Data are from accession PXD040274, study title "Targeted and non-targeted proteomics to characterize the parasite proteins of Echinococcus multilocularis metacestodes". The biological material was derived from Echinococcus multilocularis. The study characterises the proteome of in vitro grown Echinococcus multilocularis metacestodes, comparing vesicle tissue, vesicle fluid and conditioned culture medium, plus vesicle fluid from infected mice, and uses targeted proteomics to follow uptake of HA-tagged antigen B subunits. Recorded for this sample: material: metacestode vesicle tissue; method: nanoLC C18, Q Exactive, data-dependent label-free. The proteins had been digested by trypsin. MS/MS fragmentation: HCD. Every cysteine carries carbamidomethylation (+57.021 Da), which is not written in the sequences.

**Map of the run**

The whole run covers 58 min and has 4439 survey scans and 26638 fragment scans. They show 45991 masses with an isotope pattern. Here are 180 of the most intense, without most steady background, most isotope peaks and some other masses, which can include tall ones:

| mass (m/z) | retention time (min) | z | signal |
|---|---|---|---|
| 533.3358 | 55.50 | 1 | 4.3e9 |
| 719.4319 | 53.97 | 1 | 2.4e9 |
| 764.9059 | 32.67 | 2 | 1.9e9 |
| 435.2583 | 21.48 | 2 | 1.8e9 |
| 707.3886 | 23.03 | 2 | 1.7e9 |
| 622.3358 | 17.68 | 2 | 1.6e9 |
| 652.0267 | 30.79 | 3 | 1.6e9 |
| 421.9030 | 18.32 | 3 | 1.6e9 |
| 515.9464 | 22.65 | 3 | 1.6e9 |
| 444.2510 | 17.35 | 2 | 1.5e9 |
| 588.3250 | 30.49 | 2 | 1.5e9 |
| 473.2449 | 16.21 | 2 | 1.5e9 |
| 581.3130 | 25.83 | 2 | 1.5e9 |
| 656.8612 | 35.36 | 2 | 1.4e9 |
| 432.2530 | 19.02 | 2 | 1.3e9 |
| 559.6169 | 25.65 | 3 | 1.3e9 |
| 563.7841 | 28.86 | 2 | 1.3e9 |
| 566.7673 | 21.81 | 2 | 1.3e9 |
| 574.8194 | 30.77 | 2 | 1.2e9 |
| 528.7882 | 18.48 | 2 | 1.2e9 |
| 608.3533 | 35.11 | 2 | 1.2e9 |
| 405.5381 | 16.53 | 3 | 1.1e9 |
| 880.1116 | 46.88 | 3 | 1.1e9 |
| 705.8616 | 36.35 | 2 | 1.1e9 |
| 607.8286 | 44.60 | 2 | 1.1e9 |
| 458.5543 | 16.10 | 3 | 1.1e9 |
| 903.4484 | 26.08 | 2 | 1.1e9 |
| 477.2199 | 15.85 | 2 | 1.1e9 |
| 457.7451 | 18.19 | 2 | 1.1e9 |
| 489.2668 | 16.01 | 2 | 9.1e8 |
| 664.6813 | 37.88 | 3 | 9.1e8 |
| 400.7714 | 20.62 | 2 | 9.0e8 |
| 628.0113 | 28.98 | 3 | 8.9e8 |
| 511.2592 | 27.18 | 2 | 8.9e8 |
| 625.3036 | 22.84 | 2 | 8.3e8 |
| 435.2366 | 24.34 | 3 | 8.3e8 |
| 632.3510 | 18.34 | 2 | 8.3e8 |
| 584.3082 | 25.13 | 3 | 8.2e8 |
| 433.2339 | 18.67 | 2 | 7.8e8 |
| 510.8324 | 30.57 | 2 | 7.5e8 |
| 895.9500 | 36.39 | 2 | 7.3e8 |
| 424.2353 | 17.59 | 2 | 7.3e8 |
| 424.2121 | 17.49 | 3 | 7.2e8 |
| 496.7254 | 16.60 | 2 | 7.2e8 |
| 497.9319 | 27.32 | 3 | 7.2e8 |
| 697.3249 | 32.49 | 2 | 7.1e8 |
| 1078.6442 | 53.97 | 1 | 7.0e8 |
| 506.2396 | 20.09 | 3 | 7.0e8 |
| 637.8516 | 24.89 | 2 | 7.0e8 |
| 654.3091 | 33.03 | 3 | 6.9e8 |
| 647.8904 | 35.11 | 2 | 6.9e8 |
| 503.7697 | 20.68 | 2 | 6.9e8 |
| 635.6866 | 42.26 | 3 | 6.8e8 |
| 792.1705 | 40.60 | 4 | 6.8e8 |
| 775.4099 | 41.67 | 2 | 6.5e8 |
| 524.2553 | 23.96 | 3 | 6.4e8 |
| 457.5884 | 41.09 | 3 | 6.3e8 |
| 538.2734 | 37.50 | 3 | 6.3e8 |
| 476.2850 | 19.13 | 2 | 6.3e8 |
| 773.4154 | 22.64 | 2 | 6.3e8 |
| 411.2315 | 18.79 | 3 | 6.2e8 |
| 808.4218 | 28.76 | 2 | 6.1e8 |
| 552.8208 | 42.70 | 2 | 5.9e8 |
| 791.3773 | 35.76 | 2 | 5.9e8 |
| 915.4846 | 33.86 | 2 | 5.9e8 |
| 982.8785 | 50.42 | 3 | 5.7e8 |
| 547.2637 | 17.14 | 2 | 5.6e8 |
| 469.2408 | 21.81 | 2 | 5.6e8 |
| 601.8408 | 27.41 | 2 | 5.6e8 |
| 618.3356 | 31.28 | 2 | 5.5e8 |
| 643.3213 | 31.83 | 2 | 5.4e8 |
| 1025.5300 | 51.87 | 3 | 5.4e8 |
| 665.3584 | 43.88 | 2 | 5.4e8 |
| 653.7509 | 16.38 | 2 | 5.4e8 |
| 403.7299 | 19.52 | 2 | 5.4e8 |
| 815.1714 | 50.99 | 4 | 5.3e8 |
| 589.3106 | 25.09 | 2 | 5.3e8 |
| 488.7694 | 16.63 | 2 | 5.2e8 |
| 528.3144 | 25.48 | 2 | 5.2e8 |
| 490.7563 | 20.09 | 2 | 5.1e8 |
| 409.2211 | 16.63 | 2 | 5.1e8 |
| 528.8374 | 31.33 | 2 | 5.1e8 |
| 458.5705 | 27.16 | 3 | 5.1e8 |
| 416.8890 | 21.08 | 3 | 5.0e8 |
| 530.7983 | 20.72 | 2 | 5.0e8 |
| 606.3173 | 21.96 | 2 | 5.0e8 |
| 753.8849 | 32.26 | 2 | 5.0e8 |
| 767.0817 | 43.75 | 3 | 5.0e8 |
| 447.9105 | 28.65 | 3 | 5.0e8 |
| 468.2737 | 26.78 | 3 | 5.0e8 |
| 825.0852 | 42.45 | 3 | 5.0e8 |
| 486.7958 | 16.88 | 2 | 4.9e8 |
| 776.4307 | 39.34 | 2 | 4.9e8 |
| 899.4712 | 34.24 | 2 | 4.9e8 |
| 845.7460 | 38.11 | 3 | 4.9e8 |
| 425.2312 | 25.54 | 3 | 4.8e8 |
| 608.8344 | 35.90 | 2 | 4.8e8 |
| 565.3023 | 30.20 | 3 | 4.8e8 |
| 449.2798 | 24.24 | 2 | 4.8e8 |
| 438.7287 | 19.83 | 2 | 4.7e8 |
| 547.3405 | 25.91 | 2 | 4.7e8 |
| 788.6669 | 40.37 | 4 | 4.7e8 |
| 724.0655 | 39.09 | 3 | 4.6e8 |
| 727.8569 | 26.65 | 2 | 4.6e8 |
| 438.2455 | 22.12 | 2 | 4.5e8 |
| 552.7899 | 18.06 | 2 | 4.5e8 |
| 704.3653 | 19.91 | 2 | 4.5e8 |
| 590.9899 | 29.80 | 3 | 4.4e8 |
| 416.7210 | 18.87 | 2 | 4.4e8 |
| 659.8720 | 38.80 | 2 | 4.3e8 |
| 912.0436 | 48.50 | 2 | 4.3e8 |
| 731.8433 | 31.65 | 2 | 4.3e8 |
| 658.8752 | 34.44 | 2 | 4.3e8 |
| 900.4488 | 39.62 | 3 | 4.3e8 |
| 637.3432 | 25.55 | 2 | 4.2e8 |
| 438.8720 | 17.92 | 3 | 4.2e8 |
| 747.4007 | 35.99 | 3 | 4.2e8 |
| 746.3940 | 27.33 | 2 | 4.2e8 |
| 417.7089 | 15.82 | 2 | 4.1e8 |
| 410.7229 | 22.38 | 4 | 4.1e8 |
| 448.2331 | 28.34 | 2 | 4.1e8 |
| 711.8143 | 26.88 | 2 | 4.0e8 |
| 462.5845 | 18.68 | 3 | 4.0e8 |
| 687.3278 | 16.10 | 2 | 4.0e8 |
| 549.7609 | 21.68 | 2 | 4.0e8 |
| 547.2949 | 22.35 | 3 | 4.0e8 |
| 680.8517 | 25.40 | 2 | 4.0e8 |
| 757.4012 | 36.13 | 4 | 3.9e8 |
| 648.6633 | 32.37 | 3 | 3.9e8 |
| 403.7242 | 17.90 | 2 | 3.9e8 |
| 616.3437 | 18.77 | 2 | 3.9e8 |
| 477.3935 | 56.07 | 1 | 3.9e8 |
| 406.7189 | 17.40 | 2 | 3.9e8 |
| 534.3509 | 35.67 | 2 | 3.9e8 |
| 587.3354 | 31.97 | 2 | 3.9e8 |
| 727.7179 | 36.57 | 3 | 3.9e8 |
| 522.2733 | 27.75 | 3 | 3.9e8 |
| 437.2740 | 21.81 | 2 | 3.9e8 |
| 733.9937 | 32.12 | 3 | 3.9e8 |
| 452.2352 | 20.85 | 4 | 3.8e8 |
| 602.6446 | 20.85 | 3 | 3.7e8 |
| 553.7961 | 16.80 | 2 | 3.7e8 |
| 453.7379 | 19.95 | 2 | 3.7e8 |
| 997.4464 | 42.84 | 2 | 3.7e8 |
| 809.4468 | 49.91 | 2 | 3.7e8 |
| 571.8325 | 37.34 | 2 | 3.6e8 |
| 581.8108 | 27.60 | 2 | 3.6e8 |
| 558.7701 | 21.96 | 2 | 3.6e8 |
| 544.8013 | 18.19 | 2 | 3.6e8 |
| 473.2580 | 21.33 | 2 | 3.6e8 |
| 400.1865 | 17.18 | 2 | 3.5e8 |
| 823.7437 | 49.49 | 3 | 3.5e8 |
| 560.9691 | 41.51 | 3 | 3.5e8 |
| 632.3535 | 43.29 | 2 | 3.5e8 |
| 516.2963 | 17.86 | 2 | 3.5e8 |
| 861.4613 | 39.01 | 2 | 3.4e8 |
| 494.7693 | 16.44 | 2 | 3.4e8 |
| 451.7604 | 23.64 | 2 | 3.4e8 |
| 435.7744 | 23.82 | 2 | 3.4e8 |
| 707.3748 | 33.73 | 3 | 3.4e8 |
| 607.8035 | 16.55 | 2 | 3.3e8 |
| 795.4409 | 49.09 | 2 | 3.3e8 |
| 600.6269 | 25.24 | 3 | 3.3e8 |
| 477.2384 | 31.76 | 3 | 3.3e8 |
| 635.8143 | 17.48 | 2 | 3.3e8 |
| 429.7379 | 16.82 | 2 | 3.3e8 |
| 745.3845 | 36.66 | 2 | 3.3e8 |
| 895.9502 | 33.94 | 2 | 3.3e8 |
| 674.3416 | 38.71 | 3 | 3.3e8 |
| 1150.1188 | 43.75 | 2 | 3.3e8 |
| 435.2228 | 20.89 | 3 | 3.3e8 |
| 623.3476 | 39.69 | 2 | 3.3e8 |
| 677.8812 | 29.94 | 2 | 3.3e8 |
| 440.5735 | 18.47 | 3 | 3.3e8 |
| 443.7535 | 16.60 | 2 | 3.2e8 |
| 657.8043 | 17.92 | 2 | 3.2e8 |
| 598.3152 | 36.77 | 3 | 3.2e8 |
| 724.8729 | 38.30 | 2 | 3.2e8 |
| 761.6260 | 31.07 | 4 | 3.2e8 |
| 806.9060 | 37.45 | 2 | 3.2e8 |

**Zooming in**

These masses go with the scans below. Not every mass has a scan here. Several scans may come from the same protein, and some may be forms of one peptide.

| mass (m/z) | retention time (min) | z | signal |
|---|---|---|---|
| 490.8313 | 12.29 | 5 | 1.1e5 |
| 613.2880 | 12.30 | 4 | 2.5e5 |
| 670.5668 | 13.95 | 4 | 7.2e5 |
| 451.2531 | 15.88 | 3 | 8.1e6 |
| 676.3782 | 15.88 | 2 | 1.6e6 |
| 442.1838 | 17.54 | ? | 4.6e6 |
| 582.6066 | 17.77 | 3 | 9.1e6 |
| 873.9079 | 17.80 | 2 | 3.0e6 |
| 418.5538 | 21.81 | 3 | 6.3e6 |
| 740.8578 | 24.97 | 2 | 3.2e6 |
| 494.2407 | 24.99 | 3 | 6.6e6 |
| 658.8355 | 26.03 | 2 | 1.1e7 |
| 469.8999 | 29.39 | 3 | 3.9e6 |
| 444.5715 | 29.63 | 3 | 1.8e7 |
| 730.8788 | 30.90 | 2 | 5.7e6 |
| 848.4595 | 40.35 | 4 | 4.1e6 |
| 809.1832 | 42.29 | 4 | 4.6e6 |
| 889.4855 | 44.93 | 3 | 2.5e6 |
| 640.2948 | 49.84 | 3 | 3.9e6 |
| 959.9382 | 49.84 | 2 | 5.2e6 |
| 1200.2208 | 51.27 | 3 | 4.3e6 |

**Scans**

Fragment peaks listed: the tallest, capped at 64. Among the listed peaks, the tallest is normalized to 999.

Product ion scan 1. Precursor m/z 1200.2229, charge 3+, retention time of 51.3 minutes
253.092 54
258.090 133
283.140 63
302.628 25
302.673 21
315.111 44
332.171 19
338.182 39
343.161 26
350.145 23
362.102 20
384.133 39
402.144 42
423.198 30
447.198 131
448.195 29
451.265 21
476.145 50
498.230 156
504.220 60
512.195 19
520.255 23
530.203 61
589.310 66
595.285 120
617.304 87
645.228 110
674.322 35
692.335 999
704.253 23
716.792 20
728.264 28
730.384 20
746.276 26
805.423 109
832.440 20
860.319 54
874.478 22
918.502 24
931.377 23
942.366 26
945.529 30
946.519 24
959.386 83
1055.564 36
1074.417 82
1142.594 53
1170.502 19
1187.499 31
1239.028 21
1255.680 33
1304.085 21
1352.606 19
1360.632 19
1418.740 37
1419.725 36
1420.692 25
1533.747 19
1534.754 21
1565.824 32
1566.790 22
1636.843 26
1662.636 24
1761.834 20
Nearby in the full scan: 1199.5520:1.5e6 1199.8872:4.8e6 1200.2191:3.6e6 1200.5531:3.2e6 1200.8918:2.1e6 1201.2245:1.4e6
Matched peaks: y5 at 498.230, y6 +P at 595.285, y7 +P at 692.335, y8 +L at 805.423, y9 +I at 918.502, y10 +H at 1055.564, y11 +S at 1142.594, y12 +L at 1255.680, y13 +Y at 1418.740, y15 +AF at 1636.843, b3 +NAP at 283.140, y4-H2O at 343.161, y7-H2O at 674.322, int HD at 253.092, int PC at 258.090, int PCG at 315.111, int PPH at 332.171, int LSH at 338.182, int PHD at 350.145, int MDD at 362.102, int PCGS at 402.144, int HDGI at 423.198, int PPHD at 447.198, int LSHI at 451.265, int NMDD at 476.145, int PPHDG at 504.220, int PHDGI at 520.255, int PCGSQ at 530.203, int PPHDGI at 617.304, int PCGSQD at 645.228
Top hit: NAPCGSQDTNVDLNMDDIAFYLSHILPPHDGIG isolated at M+2
Probability correct: 85%

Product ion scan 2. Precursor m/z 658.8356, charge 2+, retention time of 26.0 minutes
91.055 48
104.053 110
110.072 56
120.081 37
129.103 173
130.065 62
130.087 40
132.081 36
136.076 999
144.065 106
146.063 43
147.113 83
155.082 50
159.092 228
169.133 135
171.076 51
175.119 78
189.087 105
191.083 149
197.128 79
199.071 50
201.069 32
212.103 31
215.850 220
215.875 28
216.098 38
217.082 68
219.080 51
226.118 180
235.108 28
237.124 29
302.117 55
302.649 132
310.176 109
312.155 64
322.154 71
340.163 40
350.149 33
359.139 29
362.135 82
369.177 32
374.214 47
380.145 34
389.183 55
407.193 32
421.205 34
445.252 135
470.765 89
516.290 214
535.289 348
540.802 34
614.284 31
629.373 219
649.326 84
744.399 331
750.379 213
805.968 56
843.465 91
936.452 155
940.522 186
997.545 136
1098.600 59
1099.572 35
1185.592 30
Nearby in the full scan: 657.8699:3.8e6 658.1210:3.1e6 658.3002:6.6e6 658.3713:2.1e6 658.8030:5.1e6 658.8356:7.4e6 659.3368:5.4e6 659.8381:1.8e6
Matched peaks: y1 +R at 175.119, y3 +AQ at 374.214, y4 +A at 445.252, y5 +A at 516.290, y6 +L at 629.373, y7 +D at 744.399, y8 +V at 843.465, y9 +P at 940.522, y9++ at 470.765, y10 +G at 997.545, y11 +T at 1098.600, b2 +MS at 219.080, b2-H2O at 201.069, b3-H2O at 302.117, b4-H2O at 359.139, a2 at 191.083, int PVD at 312.155, int GPVD at 369.177, imm M at 104.053
Top hit: MSTGPVDLAAAQR
Probability correct: 99%
Apparently also in the isolation window: DTYWTNPQYK/2 at m/z 658.30, with y1 at 147.113, b2 at 217.082, y2 at 310.176, b3 at 380.145, y4 at 535.289, y5 at 649.326, y6 at 750.379, y7 at 936.452

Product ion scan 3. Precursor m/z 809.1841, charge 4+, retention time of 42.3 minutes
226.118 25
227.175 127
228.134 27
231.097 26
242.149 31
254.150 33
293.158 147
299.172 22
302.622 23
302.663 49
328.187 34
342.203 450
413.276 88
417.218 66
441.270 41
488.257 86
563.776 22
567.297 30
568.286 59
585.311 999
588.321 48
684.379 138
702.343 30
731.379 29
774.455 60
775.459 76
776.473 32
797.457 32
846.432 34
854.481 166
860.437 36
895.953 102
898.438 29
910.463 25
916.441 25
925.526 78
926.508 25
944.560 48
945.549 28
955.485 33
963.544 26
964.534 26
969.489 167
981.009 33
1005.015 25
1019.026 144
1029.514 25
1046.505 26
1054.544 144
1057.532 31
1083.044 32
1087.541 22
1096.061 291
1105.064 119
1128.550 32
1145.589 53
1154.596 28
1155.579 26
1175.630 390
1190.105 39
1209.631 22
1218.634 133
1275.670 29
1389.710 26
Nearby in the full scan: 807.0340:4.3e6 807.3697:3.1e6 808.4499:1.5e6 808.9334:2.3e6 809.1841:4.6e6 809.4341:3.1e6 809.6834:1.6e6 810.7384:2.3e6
Matched peaks: y4 at 417.218, y5 +A at 488.257, y6 +P at 585.311, y6++ at 293.158, y7 +V at 684.379, y8 +L at 797.457, y9 +G at 854.481, y10 +A at 925.526, b2 +TE at 231.097, b6 at 702.343, b10 at 1128.550, b15++ at 860.437, b16++ +A at 895.953, b17++ +F at 969.489, b18++ +V at 1019.026, b19++ +A at 1054.544, b20++ +T at 1105.064, b21++ +V at 1154.596, b22++ +A at 1190.105, b23++ +G at 1218.634, y6-NH3 at 568.286, b20-H2O++ at 1096.061, b21-H2O++ at 1145.589, int PAG at 226.118, int VAG at 228.134, int LQ at 242.149, int LEV at 342.203
Top hit: TESVERPSLEVLQNHAFVATVAGLVPAGANR isolated at M+1
Probability correct: 99%

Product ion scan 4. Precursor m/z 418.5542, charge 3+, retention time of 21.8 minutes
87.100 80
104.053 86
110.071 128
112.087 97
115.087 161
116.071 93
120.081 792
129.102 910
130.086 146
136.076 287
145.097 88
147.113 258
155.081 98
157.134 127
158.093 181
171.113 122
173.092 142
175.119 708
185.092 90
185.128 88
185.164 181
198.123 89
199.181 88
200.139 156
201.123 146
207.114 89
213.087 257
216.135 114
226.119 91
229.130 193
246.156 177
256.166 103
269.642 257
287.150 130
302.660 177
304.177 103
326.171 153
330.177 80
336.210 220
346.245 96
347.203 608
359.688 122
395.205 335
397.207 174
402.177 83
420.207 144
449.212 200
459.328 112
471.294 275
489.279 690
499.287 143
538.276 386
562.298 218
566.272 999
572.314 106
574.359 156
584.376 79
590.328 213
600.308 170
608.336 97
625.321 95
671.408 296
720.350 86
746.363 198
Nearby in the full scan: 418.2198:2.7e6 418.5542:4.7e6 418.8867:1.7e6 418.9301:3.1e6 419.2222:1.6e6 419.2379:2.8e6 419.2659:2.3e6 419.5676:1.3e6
Matched peaks: y1 +R at 175.119, y2 +A at 246.156, y3 +T at 347.203, y5 +AA at 489.279, y6 +T at 590.328, b2 +FR at 304.177, b4 +DF at 566.272, y1-NH3 at 158.093, y2-NH3 at 229.130, y3-NH3 at 330.177, y6-H2O at 572.314, b2-NH3 at 287.150, b3-NH3 at 402.177, b6-H2O at 746.363, a4 at 538.276, imm R-NH3 at 112.087, imm F at 120.081
Top hit: FRDFPTAATAR isolated at M+1
Probability correct: 99%

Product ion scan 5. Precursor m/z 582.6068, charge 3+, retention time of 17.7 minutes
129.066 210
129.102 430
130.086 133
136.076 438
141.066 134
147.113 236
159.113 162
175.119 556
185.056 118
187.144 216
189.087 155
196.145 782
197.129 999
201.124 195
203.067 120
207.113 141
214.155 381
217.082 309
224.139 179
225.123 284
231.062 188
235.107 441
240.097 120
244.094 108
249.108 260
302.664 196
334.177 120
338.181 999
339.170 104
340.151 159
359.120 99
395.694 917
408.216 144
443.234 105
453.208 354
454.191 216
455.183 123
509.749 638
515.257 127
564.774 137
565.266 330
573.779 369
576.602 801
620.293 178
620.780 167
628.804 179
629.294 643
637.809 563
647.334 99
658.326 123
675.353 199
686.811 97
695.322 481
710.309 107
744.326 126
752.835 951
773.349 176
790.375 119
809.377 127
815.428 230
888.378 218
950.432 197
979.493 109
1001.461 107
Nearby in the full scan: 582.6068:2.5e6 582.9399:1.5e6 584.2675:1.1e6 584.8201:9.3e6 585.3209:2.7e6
Matched peaks: y1 +R at 175.119, y5 at 675.353, y5++ at 338.181, y6 +D at 790.375, y6++ at 395.694, y7++ +D at 453.208, y8++ +L at 509.749, y9++ +Q at 573.779, y10++ +Q at 637.809, y11++ +D at 695.322, y12++ +D at 752.835, y13++ +L at 809.377, y3-NH3 at 443.234, y5-NH3 at 658.326, y6-NH3 at 773.349, y7-NH3 at 888.378, y8-NH3 at 1001.461, y9-H2O++ at 564.774, y9-NH3++ at 565.266, y10-H2O++ at 628.804, y10-NH3++ at 629.294, y11-NH3++ at 686.811, y12-NH3++ at 744.326, b2-H2O at 224.139, b2-NH3 at 225.123, b3-H2O at 339.170, b3-NH3 at 340.151, b4-H2O at 454.191, b6-H2O at 710.309, a2 at 214.155, prec-H2O+++ at 576.602, int DS-H2O at 185.056, int DS at 203.067, int DD at 231.062, int DQ at 244.094, int DDQ at 359.120
Top hit: QLDDQQLDDSQRER
Probability correct: 99%

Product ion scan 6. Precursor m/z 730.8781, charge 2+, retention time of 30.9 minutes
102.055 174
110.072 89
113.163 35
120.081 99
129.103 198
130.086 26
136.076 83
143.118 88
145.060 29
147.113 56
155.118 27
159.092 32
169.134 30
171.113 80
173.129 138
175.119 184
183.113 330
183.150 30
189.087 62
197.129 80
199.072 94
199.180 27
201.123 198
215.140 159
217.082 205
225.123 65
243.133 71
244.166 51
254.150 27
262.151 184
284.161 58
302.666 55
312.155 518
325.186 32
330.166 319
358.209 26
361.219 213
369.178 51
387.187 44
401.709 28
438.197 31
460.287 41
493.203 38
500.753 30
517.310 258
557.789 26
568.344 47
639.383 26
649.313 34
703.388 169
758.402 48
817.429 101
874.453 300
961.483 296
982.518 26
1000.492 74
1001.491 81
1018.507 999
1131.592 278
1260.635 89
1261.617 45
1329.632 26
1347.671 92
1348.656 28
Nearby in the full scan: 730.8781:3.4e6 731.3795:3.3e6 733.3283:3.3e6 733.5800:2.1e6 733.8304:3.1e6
Matched peaks: y1 +R at 175.119, y2 +S at 262.151, y3 +V at 361.219, y4 +V at 460.287, y5 +G at 517.310, y6 +W at 703.388, y7 +N at 817.429, y8 +G at 874.453, y9 +S at 961.483, y10 +G at 1018.507, y11 +L at 1131.592, y12 +E at 1260.635, y13 +S at 1347.671, b2 +IS at 201.123, b3 +E at 330.166, y10-H2O at 1000.492, y10-H2O++ at 500.753, y11-NH3++ at 557.789, b2-H2O at 183.113, b3-H2O at 312.155, a2 at 173.129, int LG-CO at 143.118, int GS at 145.060, int LG at 171.113, int SE-CO at 189.087, int SE-H2O at 199.072, int EL-CO at 215.140, int SE at 217.082, int EL-H2O at 225.123, int EL at 243.133, int SELG at 387.187, imm E at 102.055, imm W at 159.092, y10-H2O iso1 at 1001.491
Top hit: ISELGSGNWGVVSR
Probability correct: 99%

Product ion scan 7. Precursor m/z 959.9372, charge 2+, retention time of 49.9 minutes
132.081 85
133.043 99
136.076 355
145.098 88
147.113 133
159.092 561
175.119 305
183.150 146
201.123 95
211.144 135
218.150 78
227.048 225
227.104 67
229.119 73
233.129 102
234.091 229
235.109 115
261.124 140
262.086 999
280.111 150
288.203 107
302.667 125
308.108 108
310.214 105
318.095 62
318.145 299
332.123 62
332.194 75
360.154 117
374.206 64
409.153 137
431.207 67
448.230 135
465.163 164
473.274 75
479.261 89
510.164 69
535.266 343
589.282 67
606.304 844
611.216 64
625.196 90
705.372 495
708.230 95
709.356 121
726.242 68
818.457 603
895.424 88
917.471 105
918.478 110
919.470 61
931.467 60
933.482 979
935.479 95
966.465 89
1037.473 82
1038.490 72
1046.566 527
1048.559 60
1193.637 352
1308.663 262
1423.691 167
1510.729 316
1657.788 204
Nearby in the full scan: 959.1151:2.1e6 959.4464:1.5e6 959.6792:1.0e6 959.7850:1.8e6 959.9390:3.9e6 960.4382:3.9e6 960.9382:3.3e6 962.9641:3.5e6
Matched peaks: y1 +R at 175.119, y2 +L at 288.203, y3 +C at 448.230, y4 +S at 535.266, y5 +A at 606.304, y6 +V at 705.372, y7 +L at 818.457, y8 +D at 933.482, y9 +I at 1046.566, y10 +F at 1193.637, y11 +D at 1308.663, y12 +D at 1423.691, y13 +S at 1510.729, y14 +F at 1657.788, b2 +TC at 262.086, b3 +F at 409.153, b5 +SD at 611.216, b6 +D at 726.242, y3-NH3 at 431.207, y5-NH3 at 589.282, b6-H2O at 708.230, a2 at 234.091, int ID-CO at 201.123, int ID at 229.119, int FS at 235.109, int CF-CO at 280.111, int CF at 308.108, int SDD at 318.095, int FSDD at 465.163, int CFSD at 510.164, imm C(cam) at 133.043
Top hit: TCFSDDFIDLVASCLR
Probability correct: 99%

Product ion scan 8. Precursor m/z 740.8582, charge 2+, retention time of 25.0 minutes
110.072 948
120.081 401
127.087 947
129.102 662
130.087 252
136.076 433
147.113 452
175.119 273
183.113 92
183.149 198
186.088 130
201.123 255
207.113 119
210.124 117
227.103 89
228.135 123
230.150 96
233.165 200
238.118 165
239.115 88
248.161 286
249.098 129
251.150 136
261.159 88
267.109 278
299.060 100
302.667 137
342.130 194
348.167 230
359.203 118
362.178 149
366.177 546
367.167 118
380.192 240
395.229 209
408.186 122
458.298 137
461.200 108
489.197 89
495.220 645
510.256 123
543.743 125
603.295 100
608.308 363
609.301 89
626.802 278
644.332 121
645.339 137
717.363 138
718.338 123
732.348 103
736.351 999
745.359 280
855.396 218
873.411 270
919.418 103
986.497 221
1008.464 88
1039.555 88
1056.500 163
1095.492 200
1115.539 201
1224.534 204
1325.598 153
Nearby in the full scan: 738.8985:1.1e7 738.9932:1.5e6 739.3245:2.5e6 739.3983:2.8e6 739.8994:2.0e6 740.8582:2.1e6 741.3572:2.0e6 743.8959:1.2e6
Matched peaks: y1 +K at 147.113, y2 +T at 248.161, y3 +F at 395.229, y4 +D at 510.256, y6 +PE at 736.351, y7 +H at 873.411, y8 +L at 986.497, y9 +E at 1115.539, y10++ +H at 626.802, b3 +DIH at 366.177, b4 +E at 495.220, b5 +L at 608.308, b6 +H at 745.359, b9++ +PED at 543.743, y1-H2O at 129.102, y1-NH3 at 130.087, y2-H2O at 230.150, y6-H2O at 718.338, y7-H2O at 855.396, b3-H2O at 348.167, a2 at 201.123, prec-NH3++ at 732.348, int PE at 227.103, int HE-CO at 239.115, int HE-H2O at 249.098, int IH at 251.150, int HE at 267.109, int PED at 342.130, int IHE at 380.192, int PEDF at 489.197, imm H at 110.072, imm F at 120.081
Top hit: DIHELHPEDFTK
Probability correct: 99%

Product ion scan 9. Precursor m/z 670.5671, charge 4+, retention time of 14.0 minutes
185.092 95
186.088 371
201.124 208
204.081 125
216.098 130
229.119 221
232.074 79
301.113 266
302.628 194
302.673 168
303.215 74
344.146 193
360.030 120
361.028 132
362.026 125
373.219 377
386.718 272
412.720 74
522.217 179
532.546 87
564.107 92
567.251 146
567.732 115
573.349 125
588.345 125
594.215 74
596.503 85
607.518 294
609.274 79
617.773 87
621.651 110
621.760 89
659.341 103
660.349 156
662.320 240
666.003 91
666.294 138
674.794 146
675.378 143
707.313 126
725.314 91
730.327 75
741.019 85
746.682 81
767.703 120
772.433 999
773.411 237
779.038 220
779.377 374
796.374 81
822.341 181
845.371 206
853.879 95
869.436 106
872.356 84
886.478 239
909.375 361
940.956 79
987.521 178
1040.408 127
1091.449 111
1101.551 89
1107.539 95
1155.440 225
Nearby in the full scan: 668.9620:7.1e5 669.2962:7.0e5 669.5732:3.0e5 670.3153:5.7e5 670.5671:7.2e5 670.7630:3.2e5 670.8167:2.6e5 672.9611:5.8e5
Matched peaks: y3 +PTR at 373.219, y5 +SK at 588.345, y6 +S at 675.378, y7 +P at 772.433, y7++ at 386.718, y8 +N at 886.478, y9 +T at 987.521, y10 +N at 1101.551, y15++ at 796.374, y21+++ at 746.682, y22+++ +P at 779.038, b2 +LD at 229.119, b3 +D at 344.146, y8-NH3 at 869.436, a2 at 201.124, y22+++ iso1 at 779.377
Top hit: LDDPPSHHTSTSSNTNTNPSSKPTR isolated at M+1
Probability correct: 90%

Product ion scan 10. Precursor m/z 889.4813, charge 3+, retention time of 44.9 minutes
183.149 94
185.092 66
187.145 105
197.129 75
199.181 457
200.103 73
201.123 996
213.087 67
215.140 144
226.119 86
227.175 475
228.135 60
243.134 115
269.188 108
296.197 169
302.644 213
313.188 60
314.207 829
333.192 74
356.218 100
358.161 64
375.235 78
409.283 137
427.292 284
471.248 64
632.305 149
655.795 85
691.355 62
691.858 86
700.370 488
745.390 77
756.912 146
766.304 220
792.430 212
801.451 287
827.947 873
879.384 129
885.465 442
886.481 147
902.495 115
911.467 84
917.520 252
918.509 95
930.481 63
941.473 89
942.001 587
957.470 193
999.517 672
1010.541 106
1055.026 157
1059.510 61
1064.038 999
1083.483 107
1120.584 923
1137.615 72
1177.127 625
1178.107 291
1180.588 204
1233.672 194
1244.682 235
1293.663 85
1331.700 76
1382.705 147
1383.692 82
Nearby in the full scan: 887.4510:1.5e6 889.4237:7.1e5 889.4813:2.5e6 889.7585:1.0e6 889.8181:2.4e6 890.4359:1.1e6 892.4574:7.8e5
Matched peaks: y7 at 801.451, y12++ at 700.370, y13++ +L at 756.912, y14++ +A at 792.430, y15++ +A at 827.947, y16++ +D at 885.465, y17++ +I at 942.001, y18++ +D at 999.517, y19++ +E at 1064.038, y20++ +L at 1120.584, y21++ +L at 1177.127, y22++ +I at 1233.672, b2 +SI at 201.123, b3 +I at 314.207, b4 +L at 427.292, y12-NH3 at 1382.705, y12-NH3++ at 691.858, y19-H2O++ at 1055.026, b3-H2O at 296.197, b4-H2O at 409.283, int PS at 185.092, int AQ at 200.103, int LE-CO at 215.140, int IN at 228.135, int LE at 243.134, int LAQ at 313.188, int LED at 358.161, int LLED at 471.248
Top hit: SIILLEDIDAALPSREESINLAQR
Probability correct: 99%
Apparently also in the isolation window: LLEMLDYTPLTDSLR/2 at m/z 890.46, with b2 at 227.175, b3 at 356.218, y3 at 375.235, y8 at 902.495, y10 at 1180.588, y11 at 1293.663

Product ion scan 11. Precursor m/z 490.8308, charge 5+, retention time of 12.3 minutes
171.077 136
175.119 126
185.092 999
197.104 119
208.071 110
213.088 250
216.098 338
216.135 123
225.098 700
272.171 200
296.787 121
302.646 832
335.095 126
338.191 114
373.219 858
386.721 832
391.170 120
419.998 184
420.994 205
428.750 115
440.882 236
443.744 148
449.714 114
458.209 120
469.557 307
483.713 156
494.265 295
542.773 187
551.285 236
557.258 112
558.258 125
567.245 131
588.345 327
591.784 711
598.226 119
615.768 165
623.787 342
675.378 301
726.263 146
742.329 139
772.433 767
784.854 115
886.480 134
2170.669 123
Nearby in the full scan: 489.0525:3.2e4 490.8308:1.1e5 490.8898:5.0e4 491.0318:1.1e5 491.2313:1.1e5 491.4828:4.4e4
Matched peaks: y1 +R at 175.119, y3 +PT at 373.219, y5 +SK at 588.345, y6 +S at 675.378, y6++ at 338.191, y7 +P at 772.433, y7++ at 386.721, y8 +N at 886.480, y8++ at 443.744, y9++ +T at 494.265, y10++ +N at 551.285, b2 +DP at 213.088, y10-NH3++ at 542.773, b12-H2O++ at 615.768, a2 at 185.092, int SH-CO at 197.104, int NT at 216.098, int SK at 216.135, int SH at 225.098
Top hit: DPPSHHTSTSSNTNTNPSSKPTR
Probability correct: 90%

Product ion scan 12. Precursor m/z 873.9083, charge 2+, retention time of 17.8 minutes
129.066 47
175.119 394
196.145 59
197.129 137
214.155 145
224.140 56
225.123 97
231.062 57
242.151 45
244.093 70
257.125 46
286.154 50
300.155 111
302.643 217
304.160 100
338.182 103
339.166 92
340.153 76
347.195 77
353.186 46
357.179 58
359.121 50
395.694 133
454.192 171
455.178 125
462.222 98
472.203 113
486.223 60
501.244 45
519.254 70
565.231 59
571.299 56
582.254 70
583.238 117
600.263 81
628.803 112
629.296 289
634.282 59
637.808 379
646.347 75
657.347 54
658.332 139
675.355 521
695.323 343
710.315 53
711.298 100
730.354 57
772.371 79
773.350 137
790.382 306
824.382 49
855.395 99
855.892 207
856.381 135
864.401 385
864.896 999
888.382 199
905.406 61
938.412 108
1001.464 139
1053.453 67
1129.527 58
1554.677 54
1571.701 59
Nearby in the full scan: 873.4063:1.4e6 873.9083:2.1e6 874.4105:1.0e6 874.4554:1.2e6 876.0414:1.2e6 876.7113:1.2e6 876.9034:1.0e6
Matched peaks: y1 +R at 175.119, y2 +E at 304.160, y5 +SQR at 675.355, y6 +D at 790.382, y7 +D at 905.406, y10++ +QQL at 637.808, y11++ +D at 695.323, b2 +QL at 242.151, b3 +D at 357.179, b4 +D at 472.203, b5 +Q at 600.263, b13 at 1571.701, y2-H2O at 286.154, y4-NH3 at 571.299, y5-H2O at 657.347, y5-NH3 at 658.332, y6-H2O at 772.371, y6-NH3 at 773.350, y7-NH3 at 888.382, y8-NH3 at 1001.464, y8-NH3++ at 501.244, y9-NH3 at 1129.527, y10-H2O++ at 628.803, y10-NH3++ at 629.296, b2-H2O at 224.140, b2-NH3 at 225.123, b3-H2O at 339.166, b3-NH3 at 340.153, b4-H2O at 454.192, b4-NH3 at 455.178, b5-H2O at 582.254, b5-NH3 at 583.238, b6-H2O at 710.315, b6-NH3 at 711.298, b7-NH3 at 824.382, b8-H2O at 938.412, b9-H2O at 1053.453, b13-NH3 at 1554.677, a2 at 214.155, prec-H2O++ at 864.401, prec-NH3++ at 864.896, int DD at 231.062, int DQ at 244.093, int QQ at 257.125, int DDQ at 359.121
Top hit: QLDDQQLDDSQRER isolated at M+1
Probability correct: 99%

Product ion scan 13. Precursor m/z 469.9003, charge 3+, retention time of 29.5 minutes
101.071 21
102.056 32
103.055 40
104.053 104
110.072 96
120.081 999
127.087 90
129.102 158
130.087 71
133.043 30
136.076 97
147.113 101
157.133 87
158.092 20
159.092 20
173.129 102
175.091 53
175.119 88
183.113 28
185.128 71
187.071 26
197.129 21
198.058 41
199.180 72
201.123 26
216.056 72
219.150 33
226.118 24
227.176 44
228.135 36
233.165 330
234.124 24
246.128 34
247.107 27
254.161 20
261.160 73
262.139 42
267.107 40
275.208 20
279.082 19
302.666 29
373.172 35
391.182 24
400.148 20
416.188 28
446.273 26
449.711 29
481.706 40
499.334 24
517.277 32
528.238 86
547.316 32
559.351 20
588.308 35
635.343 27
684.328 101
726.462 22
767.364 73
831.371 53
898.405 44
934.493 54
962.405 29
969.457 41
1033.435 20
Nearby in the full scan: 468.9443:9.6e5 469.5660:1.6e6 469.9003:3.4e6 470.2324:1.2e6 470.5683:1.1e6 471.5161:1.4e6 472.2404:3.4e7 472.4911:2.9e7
Matched peaks: no ion series assigned
Top hit: no reliable match

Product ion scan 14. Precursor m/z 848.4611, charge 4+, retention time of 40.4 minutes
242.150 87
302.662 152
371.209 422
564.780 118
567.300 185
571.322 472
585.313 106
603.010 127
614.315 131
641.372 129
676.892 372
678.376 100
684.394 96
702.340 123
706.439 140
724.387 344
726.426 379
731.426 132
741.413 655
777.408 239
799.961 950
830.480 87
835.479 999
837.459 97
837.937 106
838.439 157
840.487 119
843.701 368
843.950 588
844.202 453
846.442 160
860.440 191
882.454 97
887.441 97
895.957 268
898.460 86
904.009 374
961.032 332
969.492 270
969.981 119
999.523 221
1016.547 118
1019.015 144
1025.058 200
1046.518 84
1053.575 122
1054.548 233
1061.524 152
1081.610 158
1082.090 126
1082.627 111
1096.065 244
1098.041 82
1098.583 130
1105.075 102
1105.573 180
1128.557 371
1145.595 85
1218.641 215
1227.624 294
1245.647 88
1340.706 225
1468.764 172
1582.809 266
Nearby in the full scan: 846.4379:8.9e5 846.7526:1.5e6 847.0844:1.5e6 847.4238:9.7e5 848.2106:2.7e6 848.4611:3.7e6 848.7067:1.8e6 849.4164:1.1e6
Matched peaks: y7 at 741.413, y7++ at 371.209, y8 +V at 840.487, y13++ at 641.372, y14++ +A at 676.892, y15++ +V at 726.426, y16++ +F at 799.961, y17++ +A at 835.479, y18++ +H at 904.009, y18+++ at 603.010, y19++ +N at 961.032, y20++ +Q at 1025.058, y30+++ at 1053.575, b6 at 702.340, b9 +PSL at 999.523, b10 +E at 1128.557, b10++ at 564.780, b11 +V at 1227.624, b11++ at 614.315, b12 +L at 1340.706, b13 +Q at 1468.764, b14 +N at 1582.809, b15++ +H at 860.440, b16++ +A at 895.957, b17++ +F at 969.492, b18++ +V at 1019.015, b19++ +A at 1054.548, b20++ +T at 1105.075, b23++ +VAG at 1218.641, y7-NH3 at 724.387, y20-NH3++ at 1016.547, b16-NH3++ at 887.441, b20-H2O++ at 1096.065, b21-H2O++ at 1145.595, prec-NH3++++ at 843.701, int LQ at 242.150, int PAGANR at 567.300, prec-NH3++++ iso1 at 843.950, prec-NH3++++ iso2 at 844.202, b20++ iso1 at 1105.573
Top hit: TESVERPSLEVLQNHAFVATVAGLVPAGANRR isolated at M+2
Probability correct: 99%

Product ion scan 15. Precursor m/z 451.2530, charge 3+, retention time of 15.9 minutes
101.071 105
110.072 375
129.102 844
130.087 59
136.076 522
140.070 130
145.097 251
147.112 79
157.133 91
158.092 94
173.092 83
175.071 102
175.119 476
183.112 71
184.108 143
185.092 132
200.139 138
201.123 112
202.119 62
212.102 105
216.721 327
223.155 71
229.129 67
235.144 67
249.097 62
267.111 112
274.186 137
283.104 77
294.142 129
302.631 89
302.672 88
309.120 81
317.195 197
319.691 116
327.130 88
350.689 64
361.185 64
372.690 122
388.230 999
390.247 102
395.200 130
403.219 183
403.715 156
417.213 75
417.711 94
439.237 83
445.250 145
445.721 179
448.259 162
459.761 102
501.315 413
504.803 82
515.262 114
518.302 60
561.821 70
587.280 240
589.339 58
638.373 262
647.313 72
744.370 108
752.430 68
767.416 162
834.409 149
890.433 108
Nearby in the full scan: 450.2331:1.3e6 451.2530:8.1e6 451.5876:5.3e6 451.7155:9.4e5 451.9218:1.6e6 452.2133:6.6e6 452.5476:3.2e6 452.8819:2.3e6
Matched peaks: y1 +R at 175.119, y3 +AA at 317.195, y4 +A at 388.230, y5 +I at 501.315, y6 +H at 638.373, y6++ at 319.691, y7 +E at 767.416, y8++ +K at 448.259, y9++ +L at 504.803, y10++ +N at 561.821, y1-NH3 at 158.092, y2-NH3 at 229.129, b2-H2O at 212.102, b3-NH3 at 327.130, b7-NH3 at 834.409, b7-H2O++ at 417.213, b7-NH3++ at 417.711, a1 at 101.071, a2 at 202.119, prec-H2O+++ at 445.250, int EH-H2O at 249.097, int EH at 267.111, imm H at 110.072
Top hit: QTNLKEHIAAAR
Probability correct: 99%

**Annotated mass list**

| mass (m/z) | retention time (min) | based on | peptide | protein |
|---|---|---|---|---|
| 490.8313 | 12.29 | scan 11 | DPPSHHTSTSSNTNTNPSSKPTR | mitogen-activated protein kinase kinase (A0A068Y6N7) |
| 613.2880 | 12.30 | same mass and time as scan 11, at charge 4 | DPPSHHTSTSSNTNTNPSSKPTR | mitogen-activated protein kinase kinase (A0A068Y6N7) |
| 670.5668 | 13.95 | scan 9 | LDDPPSHHTSTSSNTNTNPSSKPTR isolated at M+1 | mitogen-activated protein kinase kinase (A0A068Y6N7) |
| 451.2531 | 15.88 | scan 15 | QTNLKEHIAAAR | mitogen-activated protein kinase kinase (A0A068Y6N7) |
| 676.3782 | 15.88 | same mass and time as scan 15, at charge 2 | QTNLKEHIAAAR | mitogen-activated protein kinase kinase (A0A068Y6N7) |
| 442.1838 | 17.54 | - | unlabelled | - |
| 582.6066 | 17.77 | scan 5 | QLDDQQLDDSQRER | mitogen-activated protein kinase kinase (A0A068Y6N7) |
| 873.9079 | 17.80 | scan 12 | QLDDQQLDDSQRER isolated at M+1 | mitogen-activated protein kinase kinase (A0A068Y6N7) |
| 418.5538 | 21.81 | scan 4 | FRDFPTAATAR isolated at M+1 | mitogen-activated protein kinase kinase (A0A068Y6N7) |
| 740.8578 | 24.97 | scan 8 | DIHELHPEDFTK | mitogen-activated protein kinase kinase (A0A068Y6N7) |
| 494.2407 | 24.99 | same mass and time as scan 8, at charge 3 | DIHELHPEDFTK | mitogen-activated protein kinase kinase (A0A068Y6N7) |
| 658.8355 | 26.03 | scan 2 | MSTGPVDLAAAQR | mitogen-activated protein kinase kinase (A0A068Y6N7) |
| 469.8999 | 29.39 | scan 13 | unlabelled | - |
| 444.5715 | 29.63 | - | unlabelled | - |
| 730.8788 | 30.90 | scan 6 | ISELGSGNWGVVSR | mitogen-activated protein kinase kinase (A0A068Y6N7) |
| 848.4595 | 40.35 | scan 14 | TESVERPSLEVLQNHAFVATVAGLVPAGANRR isolated at M+2 | mitogen-activated protein kinase kinase (A0A068Y6N7) |
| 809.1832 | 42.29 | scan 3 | TESVERPSLEVLQNHAFVATVAGLVPAGANR isolated at M+1 | mitogen-activated protein kinase kinase (A0A068Y6N7) |
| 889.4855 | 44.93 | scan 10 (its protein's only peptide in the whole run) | SIILLEDIDAALPSREESINLAQR | Mitochondrial chaperone BCS1 (A0A068YLJ3) (rests on one peptide) |
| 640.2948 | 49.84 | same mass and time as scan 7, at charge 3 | TCFSDDFIDLVASCLR | mitogen-activated protein kinase kinase (A0A068Y6N7) |
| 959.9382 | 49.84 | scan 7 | TCFSDDFIDLVASCLR | mitogen-activated protein kinase kinase (A0A068Y6N7) |
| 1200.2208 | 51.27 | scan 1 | NAPCGSQDTNVDLNMDDIAFYLSHILPPHDGIG isolated at M+2 | mitogen-activated protein kinase kinase (A0A068Y6N7) |

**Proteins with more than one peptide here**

- Scans 1, 2, 3, 4, 5, 6, 7, 8, 9, 11, 12, 14 and 15: 12 peptides of mitogen-activated protein kinase kinase (EmuJ_000514400, A0A068Y6N7). These scans cover residues 60-84, 120-146, 156-181, 378-389, 425-472 and 477-520 of its 520 residues.